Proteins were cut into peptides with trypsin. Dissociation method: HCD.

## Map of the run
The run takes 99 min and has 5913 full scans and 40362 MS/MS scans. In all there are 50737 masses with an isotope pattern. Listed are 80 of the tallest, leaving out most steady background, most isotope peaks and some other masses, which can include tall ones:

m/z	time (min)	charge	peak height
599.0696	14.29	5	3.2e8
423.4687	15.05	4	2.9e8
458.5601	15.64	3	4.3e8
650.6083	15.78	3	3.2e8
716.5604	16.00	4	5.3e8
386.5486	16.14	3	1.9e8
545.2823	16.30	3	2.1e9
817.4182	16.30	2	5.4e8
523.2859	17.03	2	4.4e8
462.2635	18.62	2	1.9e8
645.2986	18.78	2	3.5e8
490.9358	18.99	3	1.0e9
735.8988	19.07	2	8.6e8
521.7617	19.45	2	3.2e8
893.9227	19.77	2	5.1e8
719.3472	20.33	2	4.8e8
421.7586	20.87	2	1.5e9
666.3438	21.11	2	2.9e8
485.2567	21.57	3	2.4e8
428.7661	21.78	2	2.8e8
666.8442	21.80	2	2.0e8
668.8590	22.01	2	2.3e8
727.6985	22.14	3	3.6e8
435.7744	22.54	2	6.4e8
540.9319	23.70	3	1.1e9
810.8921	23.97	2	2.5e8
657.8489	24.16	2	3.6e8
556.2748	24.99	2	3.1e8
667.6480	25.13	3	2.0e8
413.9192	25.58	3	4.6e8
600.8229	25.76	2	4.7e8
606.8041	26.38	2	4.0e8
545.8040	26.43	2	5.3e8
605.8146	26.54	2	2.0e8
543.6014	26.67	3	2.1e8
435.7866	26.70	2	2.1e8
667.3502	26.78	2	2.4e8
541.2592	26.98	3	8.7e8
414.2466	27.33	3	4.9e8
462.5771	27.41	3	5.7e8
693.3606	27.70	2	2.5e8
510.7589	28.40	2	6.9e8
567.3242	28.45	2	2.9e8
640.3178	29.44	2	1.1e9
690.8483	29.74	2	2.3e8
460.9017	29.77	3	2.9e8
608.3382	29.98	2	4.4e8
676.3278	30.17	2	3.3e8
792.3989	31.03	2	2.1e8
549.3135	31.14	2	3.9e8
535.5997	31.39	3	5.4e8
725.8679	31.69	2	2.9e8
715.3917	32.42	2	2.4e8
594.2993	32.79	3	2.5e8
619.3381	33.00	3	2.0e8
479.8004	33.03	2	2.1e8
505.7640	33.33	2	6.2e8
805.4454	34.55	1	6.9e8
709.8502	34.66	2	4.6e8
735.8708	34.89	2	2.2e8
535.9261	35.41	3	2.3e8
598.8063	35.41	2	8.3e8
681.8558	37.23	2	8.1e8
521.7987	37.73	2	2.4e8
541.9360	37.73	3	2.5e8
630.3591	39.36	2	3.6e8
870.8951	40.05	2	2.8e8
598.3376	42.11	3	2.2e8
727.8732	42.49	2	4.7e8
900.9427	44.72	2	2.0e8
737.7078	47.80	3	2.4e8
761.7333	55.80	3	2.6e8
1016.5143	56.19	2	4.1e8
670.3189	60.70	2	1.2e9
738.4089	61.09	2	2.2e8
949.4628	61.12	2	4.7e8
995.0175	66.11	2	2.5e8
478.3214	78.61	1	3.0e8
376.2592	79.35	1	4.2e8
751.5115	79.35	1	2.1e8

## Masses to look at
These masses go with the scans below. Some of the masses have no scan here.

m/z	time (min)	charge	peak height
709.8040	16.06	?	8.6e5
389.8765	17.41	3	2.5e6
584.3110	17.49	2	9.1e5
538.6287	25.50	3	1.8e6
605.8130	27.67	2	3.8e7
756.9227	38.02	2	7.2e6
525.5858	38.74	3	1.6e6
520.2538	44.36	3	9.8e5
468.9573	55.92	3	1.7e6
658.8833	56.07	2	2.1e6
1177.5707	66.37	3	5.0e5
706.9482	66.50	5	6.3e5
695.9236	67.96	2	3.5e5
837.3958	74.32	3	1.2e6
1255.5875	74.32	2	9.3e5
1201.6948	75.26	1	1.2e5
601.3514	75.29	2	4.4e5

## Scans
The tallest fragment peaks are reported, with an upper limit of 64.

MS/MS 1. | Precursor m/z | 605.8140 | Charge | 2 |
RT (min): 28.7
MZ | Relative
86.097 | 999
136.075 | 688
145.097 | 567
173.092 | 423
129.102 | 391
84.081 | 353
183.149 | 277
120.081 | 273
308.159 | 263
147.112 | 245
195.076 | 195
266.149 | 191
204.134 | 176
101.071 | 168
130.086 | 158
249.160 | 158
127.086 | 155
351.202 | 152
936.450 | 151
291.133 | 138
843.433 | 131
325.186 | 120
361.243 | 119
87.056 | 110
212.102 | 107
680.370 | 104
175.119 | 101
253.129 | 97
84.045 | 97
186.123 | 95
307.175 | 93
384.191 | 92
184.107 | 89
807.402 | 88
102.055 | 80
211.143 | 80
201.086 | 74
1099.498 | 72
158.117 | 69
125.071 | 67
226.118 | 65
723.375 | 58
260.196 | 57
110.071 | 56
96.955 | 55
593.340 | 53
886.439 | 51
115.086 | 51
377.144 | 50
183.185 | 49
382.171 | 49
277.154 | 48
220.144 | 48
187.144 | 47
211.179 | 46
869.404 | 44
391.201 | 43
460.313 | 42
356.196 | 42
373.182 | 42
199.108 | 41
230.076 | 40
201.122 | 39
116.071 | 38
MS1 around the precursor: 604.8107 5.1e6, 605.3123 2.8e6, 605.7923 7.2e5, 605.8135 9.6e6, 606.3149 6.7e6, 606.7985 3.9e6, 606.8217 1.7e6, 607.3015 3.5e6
Best hit: NPIYSNK[Carbamyl]FGK, 0.50; other, 0.50
Assigned peaks: 84.08 = imm. K-NH3, 86.10 = imm. L/I, 87.06 = a1, 120.08 = imm. F, 129.10 = y1-H2O, 130.09 = y1-NH3, 136.08 = imm. Y, 147.11 = y1, 183.15 = internal-PI-CO, 184.11 = a2, 186.12 = y2-H2O, 195.08 = b2-NH3, 204.13 = y2, 211.14 = internal-PI, 212.10 = b2, 249.16 = internal-IY-CO, 277.15 = internal-IY, 307.18 = b3-H2O, 308.16 = b3-NH3, 325.19 = b3, 351.20 = y3, 373.18 = internal-SNK[Carbamyl], 723.38 = y6, 886.44 = y7

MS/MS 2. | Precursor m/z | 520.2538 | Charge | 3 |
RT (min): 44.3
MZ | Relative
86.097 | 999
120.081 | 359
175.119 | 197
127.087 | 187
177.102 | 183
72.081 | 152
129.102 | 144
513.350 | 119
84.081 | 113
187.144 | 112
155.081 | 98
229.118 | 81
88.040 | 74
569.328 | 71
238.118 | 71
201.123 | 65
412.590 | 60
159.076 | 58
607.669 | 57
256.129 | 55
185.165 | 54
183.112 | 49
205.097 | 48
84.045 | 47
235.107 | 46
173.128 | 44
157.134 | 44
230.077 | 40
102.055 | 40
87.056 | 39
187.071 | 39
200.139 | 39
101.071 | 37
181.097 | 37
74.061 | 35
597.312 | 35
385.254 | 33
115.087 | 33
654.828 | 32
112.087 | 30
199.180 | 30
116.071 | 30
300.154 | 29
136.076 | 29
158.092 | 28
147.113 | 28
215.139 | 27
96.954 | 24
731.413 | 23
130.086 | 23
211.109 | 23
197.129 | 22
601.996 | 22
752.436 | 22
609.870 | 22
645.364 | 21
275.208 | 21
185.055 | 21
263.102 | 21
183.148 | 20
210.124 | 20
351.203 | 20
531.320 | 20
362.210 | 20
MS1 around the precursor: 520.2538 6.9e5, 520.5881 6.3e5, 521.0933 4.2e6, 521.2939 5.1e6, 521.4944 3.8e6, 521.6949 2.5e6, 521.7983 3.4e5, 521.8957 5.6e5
Best hit: GFVIDFEETDMKK, 0.65; other, 0.35
Assigned peaks: 72.08 = imm. V, 74.06 = y1++, 84.05 = imm. E-H2O, 84.08 = imm. K-NH3, 86.10 = imm. L/I, 88.04 = imm. D, 102.06 = imm. E, 120.08 = imm. F, 129.10 = y1-H2O, 130.09 = y1-NH3, 147.11 = y1, 177.10 = a2, 205.10 = b2, 275.21 = y2

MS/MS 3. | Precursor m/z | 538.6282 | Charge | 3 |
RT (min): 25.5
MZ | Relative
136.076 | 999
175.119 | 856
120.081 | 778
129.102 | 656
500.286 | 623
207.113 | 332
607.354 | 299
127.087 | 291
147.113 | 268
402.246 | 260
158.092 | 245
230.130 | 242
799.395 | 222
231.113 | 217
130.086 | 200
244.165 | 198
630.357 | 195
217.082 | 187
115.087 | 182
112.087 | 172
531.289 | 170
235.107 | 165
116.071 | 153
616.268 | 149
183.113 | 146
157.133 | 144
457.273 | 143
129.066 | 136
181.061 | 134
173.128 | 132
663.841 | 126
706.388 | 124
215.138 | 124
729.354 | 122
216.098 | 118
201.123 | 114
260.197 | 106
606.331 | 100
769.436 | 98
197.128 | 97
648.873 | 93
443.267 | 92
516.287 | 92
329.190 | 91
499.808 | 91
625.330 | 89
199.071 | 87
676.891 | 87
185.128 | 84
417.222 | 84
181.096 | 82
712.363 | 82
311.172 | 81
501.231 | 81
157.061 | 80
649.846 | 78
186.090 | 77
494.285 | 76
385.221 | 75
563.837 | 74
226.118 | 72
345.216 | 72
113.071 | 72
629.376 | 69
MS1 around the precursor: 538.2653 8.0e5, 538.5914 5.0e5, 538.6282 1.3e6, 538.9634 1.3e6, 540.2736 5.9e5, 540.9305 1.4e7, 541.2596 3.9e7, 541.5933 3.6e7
Best hit: DERSQIVRVEGGLR, 0.99
Assigned peaks: 112.09 = imm. R-NH3, 158.09 = y1-NH3, 175.12 = y1, 217.08 = a2, 385.22 = y4-NH3, 402.25 = y4, 443.27 = y8++, 457.27 = y12+++, 499.81 = y9++, 500.29 = y13+++, 531.29 = y5, 563.84 = y10++, 607.35 = y11++, 616.27 = b5, 630.36 = y6, 663.84 = b12++, 676.89 = y12-NH3++, 729.35 = b6, 769.44 = y7-NH3

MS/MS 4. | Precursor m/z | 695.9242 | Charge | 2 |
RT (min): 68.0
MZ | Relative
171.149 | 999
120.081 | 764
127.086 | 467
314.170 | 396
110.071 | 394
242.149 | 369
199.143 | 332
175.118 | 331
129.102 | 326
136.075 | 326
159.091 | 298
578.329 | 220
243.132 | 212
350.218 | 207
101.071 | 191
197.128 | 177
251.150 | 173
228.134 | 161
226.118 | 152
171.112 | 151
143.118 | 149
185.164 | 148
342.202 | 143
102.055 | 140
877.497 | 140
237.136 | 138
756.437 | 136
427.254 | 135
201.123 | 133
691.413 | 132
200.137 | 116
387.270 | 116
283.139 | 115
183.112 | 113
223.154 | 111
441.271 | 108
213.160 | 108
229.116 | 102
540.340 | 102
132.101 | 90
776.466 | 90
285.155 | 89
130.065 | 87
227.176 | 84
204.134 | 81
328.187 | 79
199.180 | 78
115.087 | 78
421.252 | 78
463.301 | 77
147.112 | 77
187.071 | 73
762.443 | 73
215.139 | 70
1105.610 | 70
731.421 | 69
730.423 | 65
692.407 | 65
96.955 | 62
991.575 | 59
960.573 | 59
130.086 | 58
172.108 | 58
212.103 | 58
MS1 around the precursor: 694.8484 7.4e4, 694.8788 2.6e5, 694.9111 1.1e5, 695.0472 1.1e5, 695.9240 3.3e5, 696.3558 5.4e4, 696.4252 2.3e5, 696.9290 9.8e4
Best hit: VVDLIVHIAK[Carbamyl]QL, 0.90
Assigned peaks: 101.07 = imm. Q, 110.07 = imm. H, 132.10 = y1, 171.15 = a2, 199.14 = b2, 242.15 = y2-H2O, 243.13 = y2-NH3, 314.17 = b3, 328.19 = internal-VDL, 342.20 = internal-DLI, 350.22 = internal-IVH, 421.25 = internal-VHIA, 427.25 = b4, 441.27 = internal-VDLI, 463.30 = internal-LIVH, 540.34 = b5, 776.47 = b7

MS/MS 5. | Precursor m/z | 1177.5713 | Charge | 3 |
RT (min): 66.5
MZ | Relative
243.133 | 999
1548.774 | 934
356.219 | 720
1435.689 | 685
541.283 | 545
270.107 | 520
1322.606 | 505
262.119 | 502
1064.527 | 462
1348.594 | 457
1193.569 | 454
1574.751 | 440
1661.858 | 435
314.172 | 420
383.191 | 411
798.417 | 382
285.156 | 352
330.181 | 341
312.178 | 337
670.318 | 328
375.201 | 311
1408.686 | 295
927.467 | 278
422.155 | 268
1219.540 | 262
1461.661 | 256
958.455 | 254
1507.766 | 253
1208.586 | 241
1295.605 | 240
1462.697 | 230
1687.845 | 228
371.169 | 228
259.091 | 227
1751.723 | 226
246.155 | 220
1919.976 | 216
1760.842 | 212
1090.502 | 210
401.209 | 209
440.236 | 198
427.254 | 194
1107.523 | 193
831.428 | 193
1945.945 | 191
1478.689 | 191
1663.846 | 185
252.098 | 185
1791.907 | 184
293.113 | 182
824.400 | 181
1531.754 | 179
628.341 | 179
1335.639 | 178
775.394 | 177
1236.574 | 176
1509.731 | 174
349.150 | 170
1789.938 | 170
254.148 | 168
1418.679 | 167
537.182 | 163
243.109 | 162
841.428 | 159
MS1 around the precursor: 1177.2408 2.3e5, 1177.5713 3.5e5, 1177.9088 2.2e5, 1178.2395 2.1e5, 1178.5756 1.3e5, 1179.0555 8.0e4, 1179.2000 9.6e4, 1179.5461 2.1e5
Best hit: NILEAAFN[Deamidated]TDYEEIEKVLLEEHEKETQHR as its M+2 isotope, 0.55; N[Deamidated]ILEAAFNTDYEEIEKVLLEEHEKETQHR as its M+2 isotope, 0.30
Assigned peaks (first sequence): 312.18 = y2, 314.17 = internal-LEA, 356.22 = internal-ILE, 422.16 = internal-YEE, 427.25 = internal-ILEA, 440.24 = y3, 537.18 = internal-DYEE, 541.28 = y4, 670.32 = y5, 798.42 = y6, 927.47 = y7, 958.46 = b9-NH3, 1064.53 = y8, 1090.50 = b10, 1193.57 = y9, 1322.61 = y10, 1435.69 = y11, 1531.75 = y12-NH3, 1548.77 = y12

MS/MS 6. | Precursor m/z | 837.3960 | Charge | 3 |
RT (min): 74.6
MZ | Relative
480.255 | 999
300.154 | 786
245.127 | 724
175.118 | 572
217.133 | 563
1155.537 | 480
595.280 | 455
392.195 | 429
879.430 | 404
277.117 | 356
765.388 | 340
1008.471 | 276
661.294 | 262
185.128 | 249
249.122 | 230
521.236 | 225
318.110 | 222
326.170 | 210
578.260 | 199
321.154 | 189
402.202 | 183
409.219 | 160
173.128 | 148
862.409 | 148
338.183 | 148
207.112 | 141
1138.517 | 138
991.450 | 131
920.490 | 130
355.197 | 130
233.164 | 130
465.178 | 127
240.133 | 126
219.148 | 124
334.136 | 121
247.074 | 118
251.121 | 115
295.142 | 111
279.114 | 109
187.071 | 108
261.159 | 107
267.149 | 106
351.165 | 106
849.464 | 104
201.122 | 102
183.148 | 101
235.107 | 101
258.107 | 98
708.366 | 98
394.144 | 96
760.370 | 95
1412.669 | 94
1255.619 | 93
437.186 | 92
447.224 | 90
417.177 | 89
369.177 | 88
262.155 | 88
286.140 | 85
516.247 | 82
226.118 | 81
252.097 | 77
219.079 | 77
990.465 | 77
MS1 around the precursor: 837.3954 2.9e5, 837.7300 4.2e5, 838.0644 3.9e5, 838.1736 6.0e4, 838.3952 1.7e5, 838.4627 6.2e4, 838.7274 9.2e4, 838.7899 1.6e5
Best hit: IADMFPFFEGTVFENGIDAAYR, 0.99
Assigned peaks: 173.13 = internal-TV-CO, 175.12 = y1, 185.13 = b2, 187.07 = internal-AD, 201.12 = internal-TV, 207.11 = internal-AY-CO, 217.13 = internal-FP-CO, 219.08 = internal-DM-CO, 235.11 = internal-AY, 245.13 = internal-FP, 247.07 = internal-DM, 249.12 = internal-FE-CO, 251.12 = internal-MF-CO, 258.11 = internal-DAA, 267.15 = internal-FF-CO, 277.12 = internal-FE, 279.11 = internal-MF, 286.14 = internal-GID, 295.14 = internal-FF, 300.15 = b3, 318.11 = internal-ADM, 321.15 = y2-NH3, 334.14 = internal-FEG, 338.18 = y2, 392.20 = y3-NH3, 394.14 = internal-DMF, 409.22 = y3, 465.18 = internal-ADMF, 480.26 = y4, 521.24 = internal-PFFE, 578.26 = b5, 595.28 = y5, 708.37 = y6, 765.39 = y7, 862.41 = y8-NH3, 879.43 = y8, 990.47 = y9-H2O, 991.45 = y9-NH3, 1008.47 = y9, 1138.52 = y10-NH3, 1412.67 = y13

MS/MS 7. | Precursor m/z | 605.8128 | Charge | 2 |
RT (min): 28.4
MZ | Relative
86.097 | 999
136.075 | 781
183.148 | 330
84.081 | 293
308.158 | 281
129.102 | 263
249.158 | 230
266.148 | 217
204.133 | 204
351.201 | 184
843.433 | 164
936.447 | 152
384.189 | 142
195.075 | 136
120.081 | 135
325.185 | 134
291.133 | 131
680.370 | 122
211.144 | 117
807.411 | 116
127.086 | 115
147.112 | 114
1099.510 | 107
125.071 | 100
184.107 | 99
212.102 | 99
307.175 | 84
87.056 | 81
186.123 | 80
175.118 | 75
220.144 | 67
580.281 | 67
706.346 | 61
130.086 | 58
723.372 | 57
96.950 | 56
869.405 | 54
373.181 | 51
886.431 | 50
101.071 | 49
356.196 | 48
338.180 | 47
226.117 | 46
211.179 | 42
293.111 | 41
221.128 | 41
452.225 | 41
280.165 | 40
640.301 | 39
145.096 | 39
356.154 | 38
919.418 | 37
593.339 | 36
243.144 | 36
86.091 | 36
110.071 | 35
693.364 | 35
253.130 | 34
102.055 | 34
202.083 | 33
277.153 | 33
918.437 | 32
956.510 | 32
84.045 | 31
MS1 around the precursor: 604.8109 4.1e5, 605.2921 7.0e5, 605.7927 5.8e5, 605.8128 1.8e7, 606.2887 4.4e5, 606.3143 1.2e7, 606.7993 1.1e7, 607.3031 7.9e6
Best hit: NPIYSNK[Carbamyl]FGK, 0.75; other, 0.25
Assigned peaks: 84.08 = imm. K-NH3, 86.10 = imm. L/I, 87.06 = a1, 120.08 = imm. F, 129.10 = y1-H2O, 130.09 = y1-NH3, 136.08 = imm. Y, 147.11 = y1, 183.15 = internal-PI-CO, 184.11 = a2, 186.12 = y2-H2O, 195.08 = b2-NH3, 202.08 = internal-SN, 204.13 = y2, 211.14 = internal-PI, 212.10 = b2, 249.16 = internal-IY-CO, 277.15 = internal-IY, 307.18 = b3-H2O, 308.16 = b3-NH3, 325.19 = b3, 351.20 = y3, 373.18 = internal-SNK[Carbamyl], 706.35 = y6-NH3, 723.37 = y6, 869.41 = y7-NH3, 886.43 = y7

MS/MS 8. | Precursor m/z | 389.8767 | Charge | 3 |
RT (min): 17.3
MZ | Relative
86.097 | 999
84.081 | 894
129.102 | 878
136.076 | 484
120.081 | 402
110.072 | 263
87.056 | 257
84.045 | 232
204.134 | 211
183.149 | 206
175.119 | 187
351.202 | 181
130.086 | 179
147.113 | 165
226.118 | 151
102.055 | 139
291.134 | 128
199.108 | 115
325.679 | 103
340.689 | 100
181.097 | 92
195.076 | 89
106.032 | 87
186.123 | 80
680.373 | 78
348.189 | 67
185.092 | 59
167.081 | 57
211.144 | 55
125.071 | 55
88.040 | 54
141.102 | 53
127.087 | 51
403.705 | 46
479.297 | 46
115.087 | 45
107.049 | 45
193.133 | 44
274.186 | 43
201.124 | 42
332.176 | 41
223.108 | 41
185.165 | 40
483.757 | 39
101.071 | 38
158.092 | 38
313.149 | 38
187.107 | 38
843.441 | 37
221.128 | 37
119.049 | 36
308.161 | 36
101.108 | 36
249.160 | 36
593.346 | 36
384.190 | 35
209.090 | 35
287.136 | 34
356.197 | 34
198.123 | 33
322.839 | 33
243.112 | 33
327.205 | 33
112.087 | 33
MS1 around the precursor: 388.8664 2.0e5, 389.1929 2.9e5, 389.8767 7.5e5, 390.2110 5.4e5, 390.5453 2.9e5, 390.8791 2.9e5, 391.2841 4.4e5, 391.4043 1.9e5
Best hit: NPIYSNKFGK, 0.99
Assigned peaks: 84.08 = imm. K-NH3, 86.10 = imm. L/I, 87.06 = a1, 101.11 = imm. K, 120.08 = imm. F, 129.10 = y1-H2O, 130.09 = y1-NH3, 136.08 = imm. Y, 147.11 = y1, 183.15 = internal-PI-CO, 186.12 = y2-H2O, 187.11 = y2-NH3, 195.08 = b2-NH3, 204.13 = y2, 211.14 = internal-PI, 308.16 = b3-NH3, 332.18 = y6-NH3++, 340.69 = y6++, 351.20 = y3, 479.30 = y4, 593.35 = y5, 680.37 = y6, 843.44 = y7

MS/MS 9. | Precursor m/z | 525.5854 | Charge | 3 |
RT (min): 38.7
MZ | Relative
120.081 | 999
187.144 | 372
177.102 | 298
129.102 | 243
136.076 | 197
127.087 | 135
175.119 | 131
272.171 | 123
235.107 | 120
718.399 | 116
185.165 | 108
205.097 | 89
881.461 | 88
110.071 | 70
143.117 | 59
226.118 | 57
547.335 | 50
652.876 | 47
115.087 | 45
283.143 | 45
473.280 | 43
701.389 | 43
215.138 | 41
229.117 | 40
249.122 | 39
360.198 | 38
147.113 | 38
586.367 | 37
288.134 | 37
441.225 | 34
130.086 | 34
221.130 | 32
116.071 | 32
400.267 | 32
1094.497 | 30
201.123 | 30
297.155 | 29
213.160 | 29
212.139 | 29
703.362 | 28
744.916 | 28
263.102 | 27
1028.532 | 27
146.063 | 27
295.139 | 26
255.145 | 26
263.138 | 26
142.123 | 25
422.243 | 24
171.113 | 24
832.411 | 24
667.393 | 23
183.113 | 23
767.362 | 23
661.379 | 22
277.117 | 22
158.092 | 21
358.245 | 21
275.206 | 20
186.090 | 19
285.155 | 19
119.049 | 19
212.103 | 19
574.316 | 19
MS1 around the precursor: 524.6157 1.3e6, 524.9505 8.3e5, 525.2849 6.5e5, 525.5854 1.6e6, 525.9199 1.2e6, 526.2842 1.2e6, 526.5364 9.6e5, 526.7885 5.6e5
Best hit: GFVIDFEETDM[Oxidation]KK, 0.90
Assigned peaks: 120.08 = imm. F, 129.10 = y1-H2O, 130.09 = y1-NH3, 147.11 = y1, 177.10 = a2, 205.10 = b2, 275.21 = y2, 358.25 = y3-CH4SO, 422.24 = y3, 574.32 = y5-CH4SO, 703.36 = y6-CH4SO, 767.36 = y6, 1094.50 = y9-CH4SO

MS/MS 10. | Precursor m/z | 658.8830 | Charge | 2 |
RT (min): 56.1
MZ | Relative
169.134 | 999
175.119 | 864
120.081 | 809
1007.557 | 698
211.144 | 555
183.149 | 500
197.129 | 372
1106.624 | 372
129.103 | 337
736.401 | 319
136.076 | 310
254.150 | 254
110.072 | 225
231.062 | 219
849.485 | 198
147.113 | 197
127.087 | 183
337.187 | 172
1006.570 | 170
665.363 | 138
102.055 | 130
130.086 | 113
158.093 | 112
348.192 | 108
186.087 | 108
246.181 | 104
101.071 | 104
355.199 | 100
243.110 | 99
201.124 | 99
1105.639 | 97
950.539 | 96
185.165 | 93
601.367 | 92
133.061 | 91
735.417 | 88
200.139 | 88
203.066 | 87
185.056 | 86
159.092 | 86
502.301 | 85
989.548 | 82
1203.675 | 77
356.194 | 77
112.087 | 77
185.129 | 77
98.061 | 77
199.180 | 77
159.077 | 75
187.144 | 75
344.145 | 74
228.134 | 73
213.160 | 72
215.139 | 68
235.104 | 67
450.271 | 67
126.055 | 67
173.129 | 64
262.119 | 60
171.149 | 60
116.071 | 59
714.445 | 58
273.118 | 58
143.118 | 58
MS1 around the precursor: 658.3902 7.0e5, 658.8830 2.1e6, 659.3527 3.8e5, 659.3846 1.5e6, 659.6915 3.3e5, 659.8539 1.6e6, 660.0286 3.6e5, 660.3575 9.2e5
Best hit: LPVGTIAYLVN[Deamidated]R, 0.99
Assigned peaks: 112.09 = imm. R-NH3, 136.08 = imm. Y, 158.09 = y1-NH3, 175.12 = y1, 183.15 = a2, 211.14 = b2, 254.15 = internal-PVG, 273.12 = y2-NH3, 348.19 = internal-IAY, 355.20 = internal-PVGT, 450.27 = b5-H2O, 502.30 = y4, 665.36 = y5, 736.40 = y6, 849.49 = y7, 950.54 = y8, 989.55 = y9-H2O, 1007.56 = y9, 1106.62 = y10, 1203.68 = y11

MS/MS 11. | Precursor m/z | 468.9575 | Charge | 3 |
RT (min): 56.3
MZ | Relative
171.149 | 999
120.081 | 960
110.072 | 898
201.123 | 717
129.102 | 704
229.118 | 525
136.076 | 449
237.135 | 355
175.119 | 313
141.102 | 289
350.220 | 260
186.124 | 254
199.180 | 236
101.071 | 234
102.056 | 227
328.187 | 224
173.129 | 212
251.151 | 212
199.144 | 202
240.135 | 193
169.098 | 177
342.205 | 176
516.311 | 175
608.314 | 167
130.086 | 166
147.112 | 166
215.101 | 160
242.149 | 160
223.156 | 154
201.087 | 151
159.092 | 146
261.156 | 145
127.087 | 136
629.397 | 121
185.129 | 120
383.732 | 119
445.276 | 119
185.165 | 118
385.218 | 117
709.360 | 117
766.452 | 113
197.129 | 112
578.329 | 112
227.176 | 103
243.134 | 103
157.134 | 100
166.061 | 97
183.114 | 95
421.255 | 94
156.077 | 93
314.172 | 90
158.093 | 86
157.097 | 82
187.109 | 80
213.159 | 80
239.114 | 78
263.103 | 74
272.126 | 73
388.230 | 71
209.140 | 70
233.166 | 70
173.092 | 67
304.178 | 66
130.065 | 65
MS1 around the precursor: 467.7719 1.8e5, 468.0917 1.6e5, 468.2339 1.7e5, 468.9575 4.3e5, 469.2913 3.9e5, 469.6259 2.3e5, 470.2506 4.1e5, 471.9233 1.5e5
Best hit: VVDLIVHIAK[Carbamidomethyl]QL, 0.75; other, 0.25
Assigned peaks: 101.07 = imm. Q, 110.07 = imm. H, 171.15 = a2, 199.14 = b2, 242.15 = y2-H2O, 243.13 = y2-NH3, 314.17 = b3, 328.19 = internal-VDL, 350.22 = internal-IVH, 383.73 = y6++, 385.22 = internal-AK[Carbamidomethyl]Q, 421.26 = internal-VHIA, 445.28 = y3, 516.31 = y4, 629.40 = y5, 766.45 = y6

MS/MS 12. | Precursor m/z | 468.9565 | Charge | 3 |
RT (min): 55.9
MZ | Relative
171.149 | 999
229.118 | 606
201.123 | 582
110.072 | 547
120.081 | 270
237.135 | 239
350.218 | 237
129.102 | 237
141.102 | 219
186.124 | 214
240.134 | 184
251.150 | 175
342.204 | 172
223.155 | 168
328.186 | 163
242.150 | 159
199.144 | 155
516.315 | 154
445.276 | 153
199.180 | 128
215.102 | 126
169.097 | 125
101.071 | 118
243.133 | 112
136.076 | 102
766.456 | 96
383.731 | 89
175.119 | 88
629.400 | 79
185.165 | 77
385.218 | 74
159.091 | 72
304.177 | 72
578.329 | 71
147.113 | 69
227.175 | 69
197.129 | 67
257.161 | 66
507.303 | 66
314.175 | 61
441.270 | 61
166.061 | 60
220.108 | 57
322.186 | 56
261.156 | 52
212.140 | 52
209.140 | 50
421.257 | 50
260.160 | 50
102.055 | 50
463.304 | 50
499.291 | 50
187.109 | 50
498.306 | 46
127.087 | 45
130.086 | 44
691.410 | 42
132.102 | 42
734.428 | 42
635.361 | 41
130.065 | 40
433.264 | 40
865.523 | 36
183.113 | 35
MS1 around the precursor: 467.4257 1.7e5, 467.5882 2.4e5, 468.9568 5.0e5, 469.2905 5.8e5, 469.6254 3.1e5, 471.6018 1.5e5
Compared with scan 4, this peptide measures about 14.01 Da heavier. Shared peaks include scan 4's b2, b3 and y1.
Best hit: VVDLIVHIAK[Carbamidomethyl]QL, 0.75; other, 0.25
Assigned peaks: 101.07 = imm. Q, 110.07 = imm. H, 132.10 = y1, 171.15 = a2, 199.14 = b2, 242.15 = y2-H2O, 243.13 = y2-NH3, 260.16 = y2, 314.18 = b3, 322.19 = internal-HIA, 328.19 = internal-VDL, 342.20 = internal-DLI, 350.22 = internal-IVH, 383.73 = y6++, 385.22 = internal-AK[Carbamidomethyl]Q, 421.26 = internal-VHIA, 433.26 = y7++, 441.27 = internal-VDLI, 445.28 = y3, 463.30 = internal-LIVH, 498.31 = y4-H2O, 499.29 = y4-NH3, 507.30 = internal-HIAK[Carbamidomethyl], 516.32 = y4, 629.40 = y5, 766.46 = y6, 865.52 = y7

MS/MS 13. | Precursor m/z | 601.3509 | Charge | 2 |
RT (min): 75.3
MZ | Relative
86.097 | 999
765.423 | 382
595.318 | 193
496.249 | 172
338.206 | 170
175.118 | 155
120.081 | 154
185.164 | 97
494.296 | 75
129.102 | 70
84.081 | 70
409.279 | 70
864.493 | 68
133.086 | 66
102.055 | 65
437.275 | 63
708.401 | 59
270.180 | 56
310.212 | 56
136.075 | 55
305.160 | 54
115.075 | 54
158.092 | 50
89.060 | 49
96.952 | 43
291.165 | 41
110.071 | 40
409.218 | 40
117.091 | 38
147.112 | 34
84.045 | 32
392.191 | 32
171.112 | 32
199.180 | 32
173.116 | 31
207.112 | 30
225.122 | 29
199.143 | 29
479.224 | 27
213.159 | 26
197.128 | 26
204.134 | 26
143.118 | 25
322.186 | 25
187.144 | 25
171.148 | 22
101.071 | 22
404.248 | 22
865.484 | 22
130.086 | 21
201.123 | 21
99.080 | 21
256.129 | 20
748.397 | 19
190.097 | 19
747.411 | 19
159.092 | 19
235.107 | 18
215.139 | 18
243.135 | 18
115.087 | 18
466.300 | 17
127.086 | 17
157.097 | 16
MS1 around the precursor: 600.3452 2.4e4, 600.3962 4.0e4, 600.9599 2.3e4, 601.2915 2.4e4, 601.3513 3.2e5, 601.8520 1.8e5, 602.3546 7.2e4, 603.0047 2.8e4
Best hit: [Gln->pyro-Glu]-QLLVGLVSSFR, 0.99
Assigned peaks: 84.05 = a1, 86.10 = imm. L/I, 101.07 = imm. Q, 120.08 = imm. F, 129.10 = internal-VG-CO, 143.12 = internal-GL-CO, 157.10 = internal-VG, 158.09 = y1-NH3, 171.11 = internal-GL, 175.12 = y1, 185.16 = internal-LV-CO, 197.13 = a2, 207.11 = b2-H2O, 213.16 = internal-LV, 225.12 = b2, 235.11 = internal-SF, 270.18 = internal-LVG, 305.16 = y2-NH3, 310.21 = a3, 322.19 = y2, 338.21 = b3, 392.19 = y3-NH3, 409.22 = y3, 409.28 = a4, 437.28 = b4, 466.30 = a5, 479.22 = y4-NH3, 494.30 = b5, 496.25 = y4, 595.32 = y5, 708.40 = y6, 747.41 = y7-H2O, 748.40 = y7-NH3, 765.42 = y7, 864.49 = y8

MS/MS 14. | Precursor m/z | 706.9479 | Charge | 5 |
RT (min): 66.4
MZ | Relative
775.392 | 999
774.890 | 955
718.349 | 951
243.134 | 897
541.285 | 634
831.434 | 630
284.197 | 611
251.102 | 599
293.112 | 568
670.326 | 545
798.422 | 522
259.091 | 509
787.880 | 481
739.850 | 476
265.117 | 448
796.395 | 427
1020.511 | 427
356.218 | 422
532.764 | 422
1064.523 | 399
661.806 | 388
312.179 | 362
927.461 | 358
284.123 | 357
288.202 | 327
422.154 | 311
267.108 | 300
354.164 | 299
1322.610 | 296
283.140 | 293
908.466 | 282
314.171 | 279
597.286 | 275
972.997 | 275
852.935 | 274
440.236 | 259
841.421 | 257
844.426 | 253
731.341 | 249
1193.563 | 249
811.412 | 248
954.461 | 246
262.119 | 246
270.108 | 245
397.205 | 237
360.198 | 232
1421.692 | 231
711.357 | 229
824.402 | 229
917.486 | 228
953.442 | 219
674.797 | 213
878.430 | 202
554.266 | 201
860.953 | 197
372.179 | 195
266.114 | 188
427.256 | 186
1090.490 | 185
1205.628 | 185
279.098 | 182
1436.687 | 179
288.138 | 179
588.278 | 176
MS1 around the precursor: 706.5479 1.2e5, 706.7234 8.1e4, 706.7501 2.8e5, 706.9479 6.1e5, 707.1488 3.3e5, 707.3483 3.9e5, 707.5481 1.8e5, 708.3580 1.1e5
Best hit: N[Deamidated]ILEAAFNTDYEEIEKVLLEEHEKETQHR as its M+2 isotope, 0.50; NILEAAFN[Deamidated]TDYEEIEKVLLEEHEKETQHR as its M+2 isotope, 0.35; other, 0.15
Assigned peaks (first sequence): 312.18 = y2, 314.17 = internal-LEA, 354.16 = internal-EEI-H2O, 356.22 = internal-ILE, 372.18 = internal-EEI, 422.15 = internal-YEE, 427.26 = internal-ILEA, 440.24 = y3, 532.76 = y8++, 541.29 = y4, 588.28 = y9-H2O++, 597.29 = y9++, 661.81 = y10++, 670.33 = y5, 718.35 = y11++, 774.89 = y12++, 775.39 = y12++ isotope, 798.42 = y6, 927.46 = y7, 1064.52 = y8, 1193.56 = y9, 1322.61 = y10, 1421.69 = b24-NH3++

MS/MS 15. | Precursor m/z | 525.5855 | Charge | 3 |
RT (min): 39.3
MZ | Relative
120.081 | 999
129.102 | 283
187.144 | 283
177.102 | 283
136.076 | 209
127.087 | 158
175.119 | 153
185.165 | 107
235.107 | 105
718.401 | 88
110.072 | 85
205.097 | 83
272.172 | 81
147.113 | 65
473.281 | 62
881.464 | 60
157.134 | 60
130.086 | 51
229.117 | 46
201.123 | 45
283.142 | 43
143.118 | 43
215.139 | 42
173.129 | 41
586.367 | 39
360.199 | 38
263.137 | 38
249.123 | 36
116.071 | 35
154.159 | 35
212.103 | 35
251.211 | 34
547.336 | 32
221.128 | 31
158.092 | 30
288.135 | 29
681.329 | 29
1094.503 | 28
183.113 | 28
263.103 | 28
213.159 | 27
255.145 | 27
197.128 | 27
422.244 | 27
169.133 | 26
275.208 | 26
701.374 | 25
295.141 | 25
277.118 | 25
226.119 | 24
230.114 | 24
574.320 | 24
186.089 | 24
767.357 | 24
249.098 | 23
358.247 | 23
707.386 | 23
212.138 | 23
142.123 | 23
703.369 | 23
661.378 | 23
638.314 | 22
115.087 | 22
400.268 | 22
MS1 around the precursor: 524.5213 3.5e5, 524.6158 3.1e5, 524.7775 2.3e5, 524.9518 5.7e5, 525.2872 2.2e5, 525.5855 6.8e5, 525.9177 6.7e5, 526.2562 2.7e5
Same precursor as scan 9. Recurring here: scan 9's b2, y1, y2, y3 and y6.
Best hit: GFVIDFEETDM[Oxidation]KK, 0.99
Assigned peaks: 120.08 = imm. F, 129.10 = y1-H2O, 130.09 = y1-NH3, 147.11 = y1, 177.10 = a2, 205.10 = b2, 275.21 = y2, 358.25 = y3-CH4SO, 422.24 = y3, 574.32 = y5-CH4SO, 638.31 = y5, 767.36 = y6, 1094.50 = y9-CH4SO

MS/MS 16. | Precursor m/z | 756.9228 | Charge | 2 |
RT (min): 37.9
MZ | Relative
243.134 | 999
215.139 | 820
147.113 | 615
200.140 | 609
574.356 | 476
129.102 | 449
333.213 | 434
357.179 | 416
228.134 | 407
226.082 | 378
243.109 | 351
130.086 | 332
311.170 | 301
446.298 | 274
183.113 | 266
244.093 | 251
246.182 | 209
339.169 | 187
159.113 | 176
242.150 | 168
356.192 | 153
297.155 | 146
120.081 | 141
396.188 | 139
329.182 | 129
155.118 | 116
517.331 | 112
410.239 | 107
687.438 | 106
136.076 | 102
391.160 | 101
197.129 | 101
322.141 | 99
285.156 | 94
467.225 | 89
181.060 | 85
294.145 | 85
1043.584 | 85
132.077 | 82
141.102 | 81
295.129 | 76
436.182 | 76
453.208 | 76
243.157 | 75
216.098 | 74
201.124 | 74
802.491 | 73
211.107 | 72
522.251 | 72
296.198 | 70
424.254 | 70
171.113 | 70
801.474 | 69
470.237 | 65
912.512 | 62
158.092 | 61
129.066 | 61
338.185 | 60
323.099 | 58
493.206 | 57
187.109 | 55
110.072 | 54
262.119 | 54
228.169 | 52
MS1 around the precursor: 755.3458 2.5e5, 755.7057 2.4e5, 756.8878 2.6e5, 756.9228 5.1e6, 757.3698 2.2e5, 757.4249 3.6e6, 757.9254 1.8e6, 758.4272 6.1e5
Best hit: IENLNQNIGALSVK, 0.99
Assigned peaks: 129.07 = internal-GA, 129.10 = y1-H2O, 130.09 = y1-NH3, 147.11 = y1, 159.11 = internal-SV-CO, 171.11 = internal-IG, 183.11 = internal-LS-H2O, 187.11 = internal-SV, 200.14 = internal-NL-CO, 201.12 = internal-LS, 215.14 = a2, 216.10 = internal-EN-CO, 226.08 = internal-EN-H2O, 228.13 = internal-NL, 228.17 = y2-H2O, 242.15 = internal-IGA, 243.11 = internal-NQ, 243.13 = b2, 244.09 = internal-EN, 246.18 = y2, 285.16 = internal-NIG, 329.18 = a3, 333.21 = y3, 339.17 = b3-H2O, 356.19 = internal-LNQ, 357.18 = b3, 446.30 = y4, 470.24 = internal-NLNQ, 517.33 = y5, 574.36 = y6, 687.44 = y7, 912.51 = y9-NH3, 1043.58 = y10

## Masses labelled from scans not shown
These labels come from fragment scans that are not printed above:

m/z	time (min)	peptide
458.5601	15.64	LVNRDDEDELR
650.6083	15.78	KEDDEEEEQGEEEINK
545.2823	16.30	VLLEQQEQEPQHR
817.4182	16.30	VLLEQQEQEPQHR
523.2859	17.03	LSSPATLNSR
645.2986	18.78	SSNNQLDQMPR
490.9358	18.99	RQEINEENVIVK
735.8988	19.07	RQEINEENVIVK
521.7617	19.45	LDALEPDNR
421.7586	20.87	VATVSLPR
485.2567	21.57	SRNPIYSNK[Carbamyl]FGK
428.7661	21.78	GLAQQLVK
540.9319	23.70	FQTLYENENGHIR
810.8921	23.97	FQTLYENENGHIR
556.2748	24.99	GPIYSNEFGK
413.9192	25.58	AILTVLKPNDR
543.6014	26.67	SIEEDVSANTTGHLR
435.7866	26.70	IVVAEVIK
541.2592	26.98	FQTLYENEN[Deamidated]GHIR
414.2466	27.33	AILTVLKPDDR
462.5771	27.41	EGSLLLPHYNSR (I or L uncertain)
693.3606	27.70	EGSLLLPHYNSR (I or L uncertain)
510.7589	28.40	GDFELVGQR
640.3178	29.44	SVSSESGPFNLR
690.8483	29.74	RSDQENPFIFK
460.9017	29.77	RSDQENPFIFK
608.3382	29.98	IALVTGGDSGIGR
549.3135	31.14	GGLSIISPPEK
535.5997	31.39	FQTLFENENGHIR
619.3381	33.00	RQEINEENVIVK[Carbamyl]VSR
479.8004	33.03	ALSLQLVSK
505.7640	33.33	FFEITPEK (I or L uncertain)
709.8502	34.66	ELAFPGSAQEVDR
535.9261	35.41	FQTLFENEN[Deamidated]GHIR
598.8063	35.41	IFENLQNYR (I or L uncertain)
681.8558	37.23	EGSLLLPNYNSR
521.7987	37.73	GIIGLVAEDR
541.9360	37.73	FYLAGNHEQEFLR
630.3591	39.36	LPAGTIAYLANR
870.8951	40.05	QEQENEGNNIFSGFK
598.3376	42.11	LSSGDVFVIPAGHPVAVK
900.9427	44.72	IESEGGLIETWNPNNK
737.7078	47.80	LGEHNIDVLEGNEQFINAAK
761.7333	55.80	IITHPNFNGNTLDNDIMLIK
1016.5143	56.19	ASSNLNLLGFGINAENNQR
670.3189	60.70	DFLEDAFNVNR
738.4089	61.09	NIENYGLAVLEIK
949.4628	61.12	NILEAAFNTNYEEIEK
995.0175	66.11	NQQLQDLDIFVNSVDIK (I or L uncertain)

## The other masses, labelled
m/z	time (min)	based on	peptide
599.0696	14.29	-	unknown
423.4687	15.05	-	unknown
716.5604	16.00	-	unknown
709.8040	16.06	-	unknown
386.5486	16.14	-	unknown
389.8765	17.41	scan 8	NPIYSNKFGK
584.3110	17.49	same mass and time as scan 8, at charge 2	NPIYSNKFGK
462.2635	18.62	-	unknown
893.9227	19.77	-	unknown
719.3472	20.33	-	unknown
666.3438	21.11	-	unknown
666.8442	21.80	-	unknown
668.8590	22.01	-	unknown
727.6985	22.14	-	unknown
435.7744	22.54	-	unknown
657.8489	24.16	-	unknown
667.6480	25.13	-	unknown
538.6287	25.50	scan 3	DERSQIVRVEGGLR
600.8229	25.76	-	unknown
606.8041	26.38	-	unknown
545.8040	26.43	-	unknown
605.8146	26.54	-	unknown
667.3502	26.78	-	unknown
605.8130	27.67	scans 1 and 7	NPIYSNK[Carbamyl]FGK (uncertain)
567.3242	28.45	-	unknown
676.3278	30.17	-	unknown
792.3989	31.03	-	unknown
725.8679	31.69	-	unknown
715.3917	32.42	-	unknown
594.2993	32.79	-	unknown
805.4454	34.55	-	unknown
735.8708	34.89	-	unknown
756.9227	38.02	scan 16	IENLNQNIGALSVK
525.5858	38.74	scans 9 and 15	GFVIDFEETDM[Oxidation]KK
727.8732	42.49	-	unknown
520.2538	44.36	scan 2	GFVIDFEETDMKK (uncertain)
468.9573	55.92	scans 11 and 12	VVDLIVHIAK[Carbamidomethyl]QL (uncertain)
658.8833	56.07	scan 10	LPVGTIAYLVN[Deamidated]R
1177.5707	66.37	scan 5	NILEAAFN[Deamidated]TDYEEIEKVLLEEHEKETQHR as its M+2 isotope (uncertain)
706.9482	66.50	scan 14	N[Deamidated]ILEAAFNTDYEEIEKVLLEEHEKETQHR as its M+2 isotope (uncertain)
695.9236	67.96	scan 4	VVDLIVHIAK[Carbamyl]QL
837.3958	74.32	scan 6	IADMFPFFEGTVFENGIDAAYR
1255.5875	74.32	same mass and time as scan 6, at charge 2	IADMFPFFEGTVFENGIDAAYR
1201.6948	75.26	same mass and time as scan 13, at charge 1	[Gln->pyro-Glu]-QLLVGLVSSFR
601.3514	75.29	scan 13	[Gln->pyro-Glu]-QLLVGLVSSFR
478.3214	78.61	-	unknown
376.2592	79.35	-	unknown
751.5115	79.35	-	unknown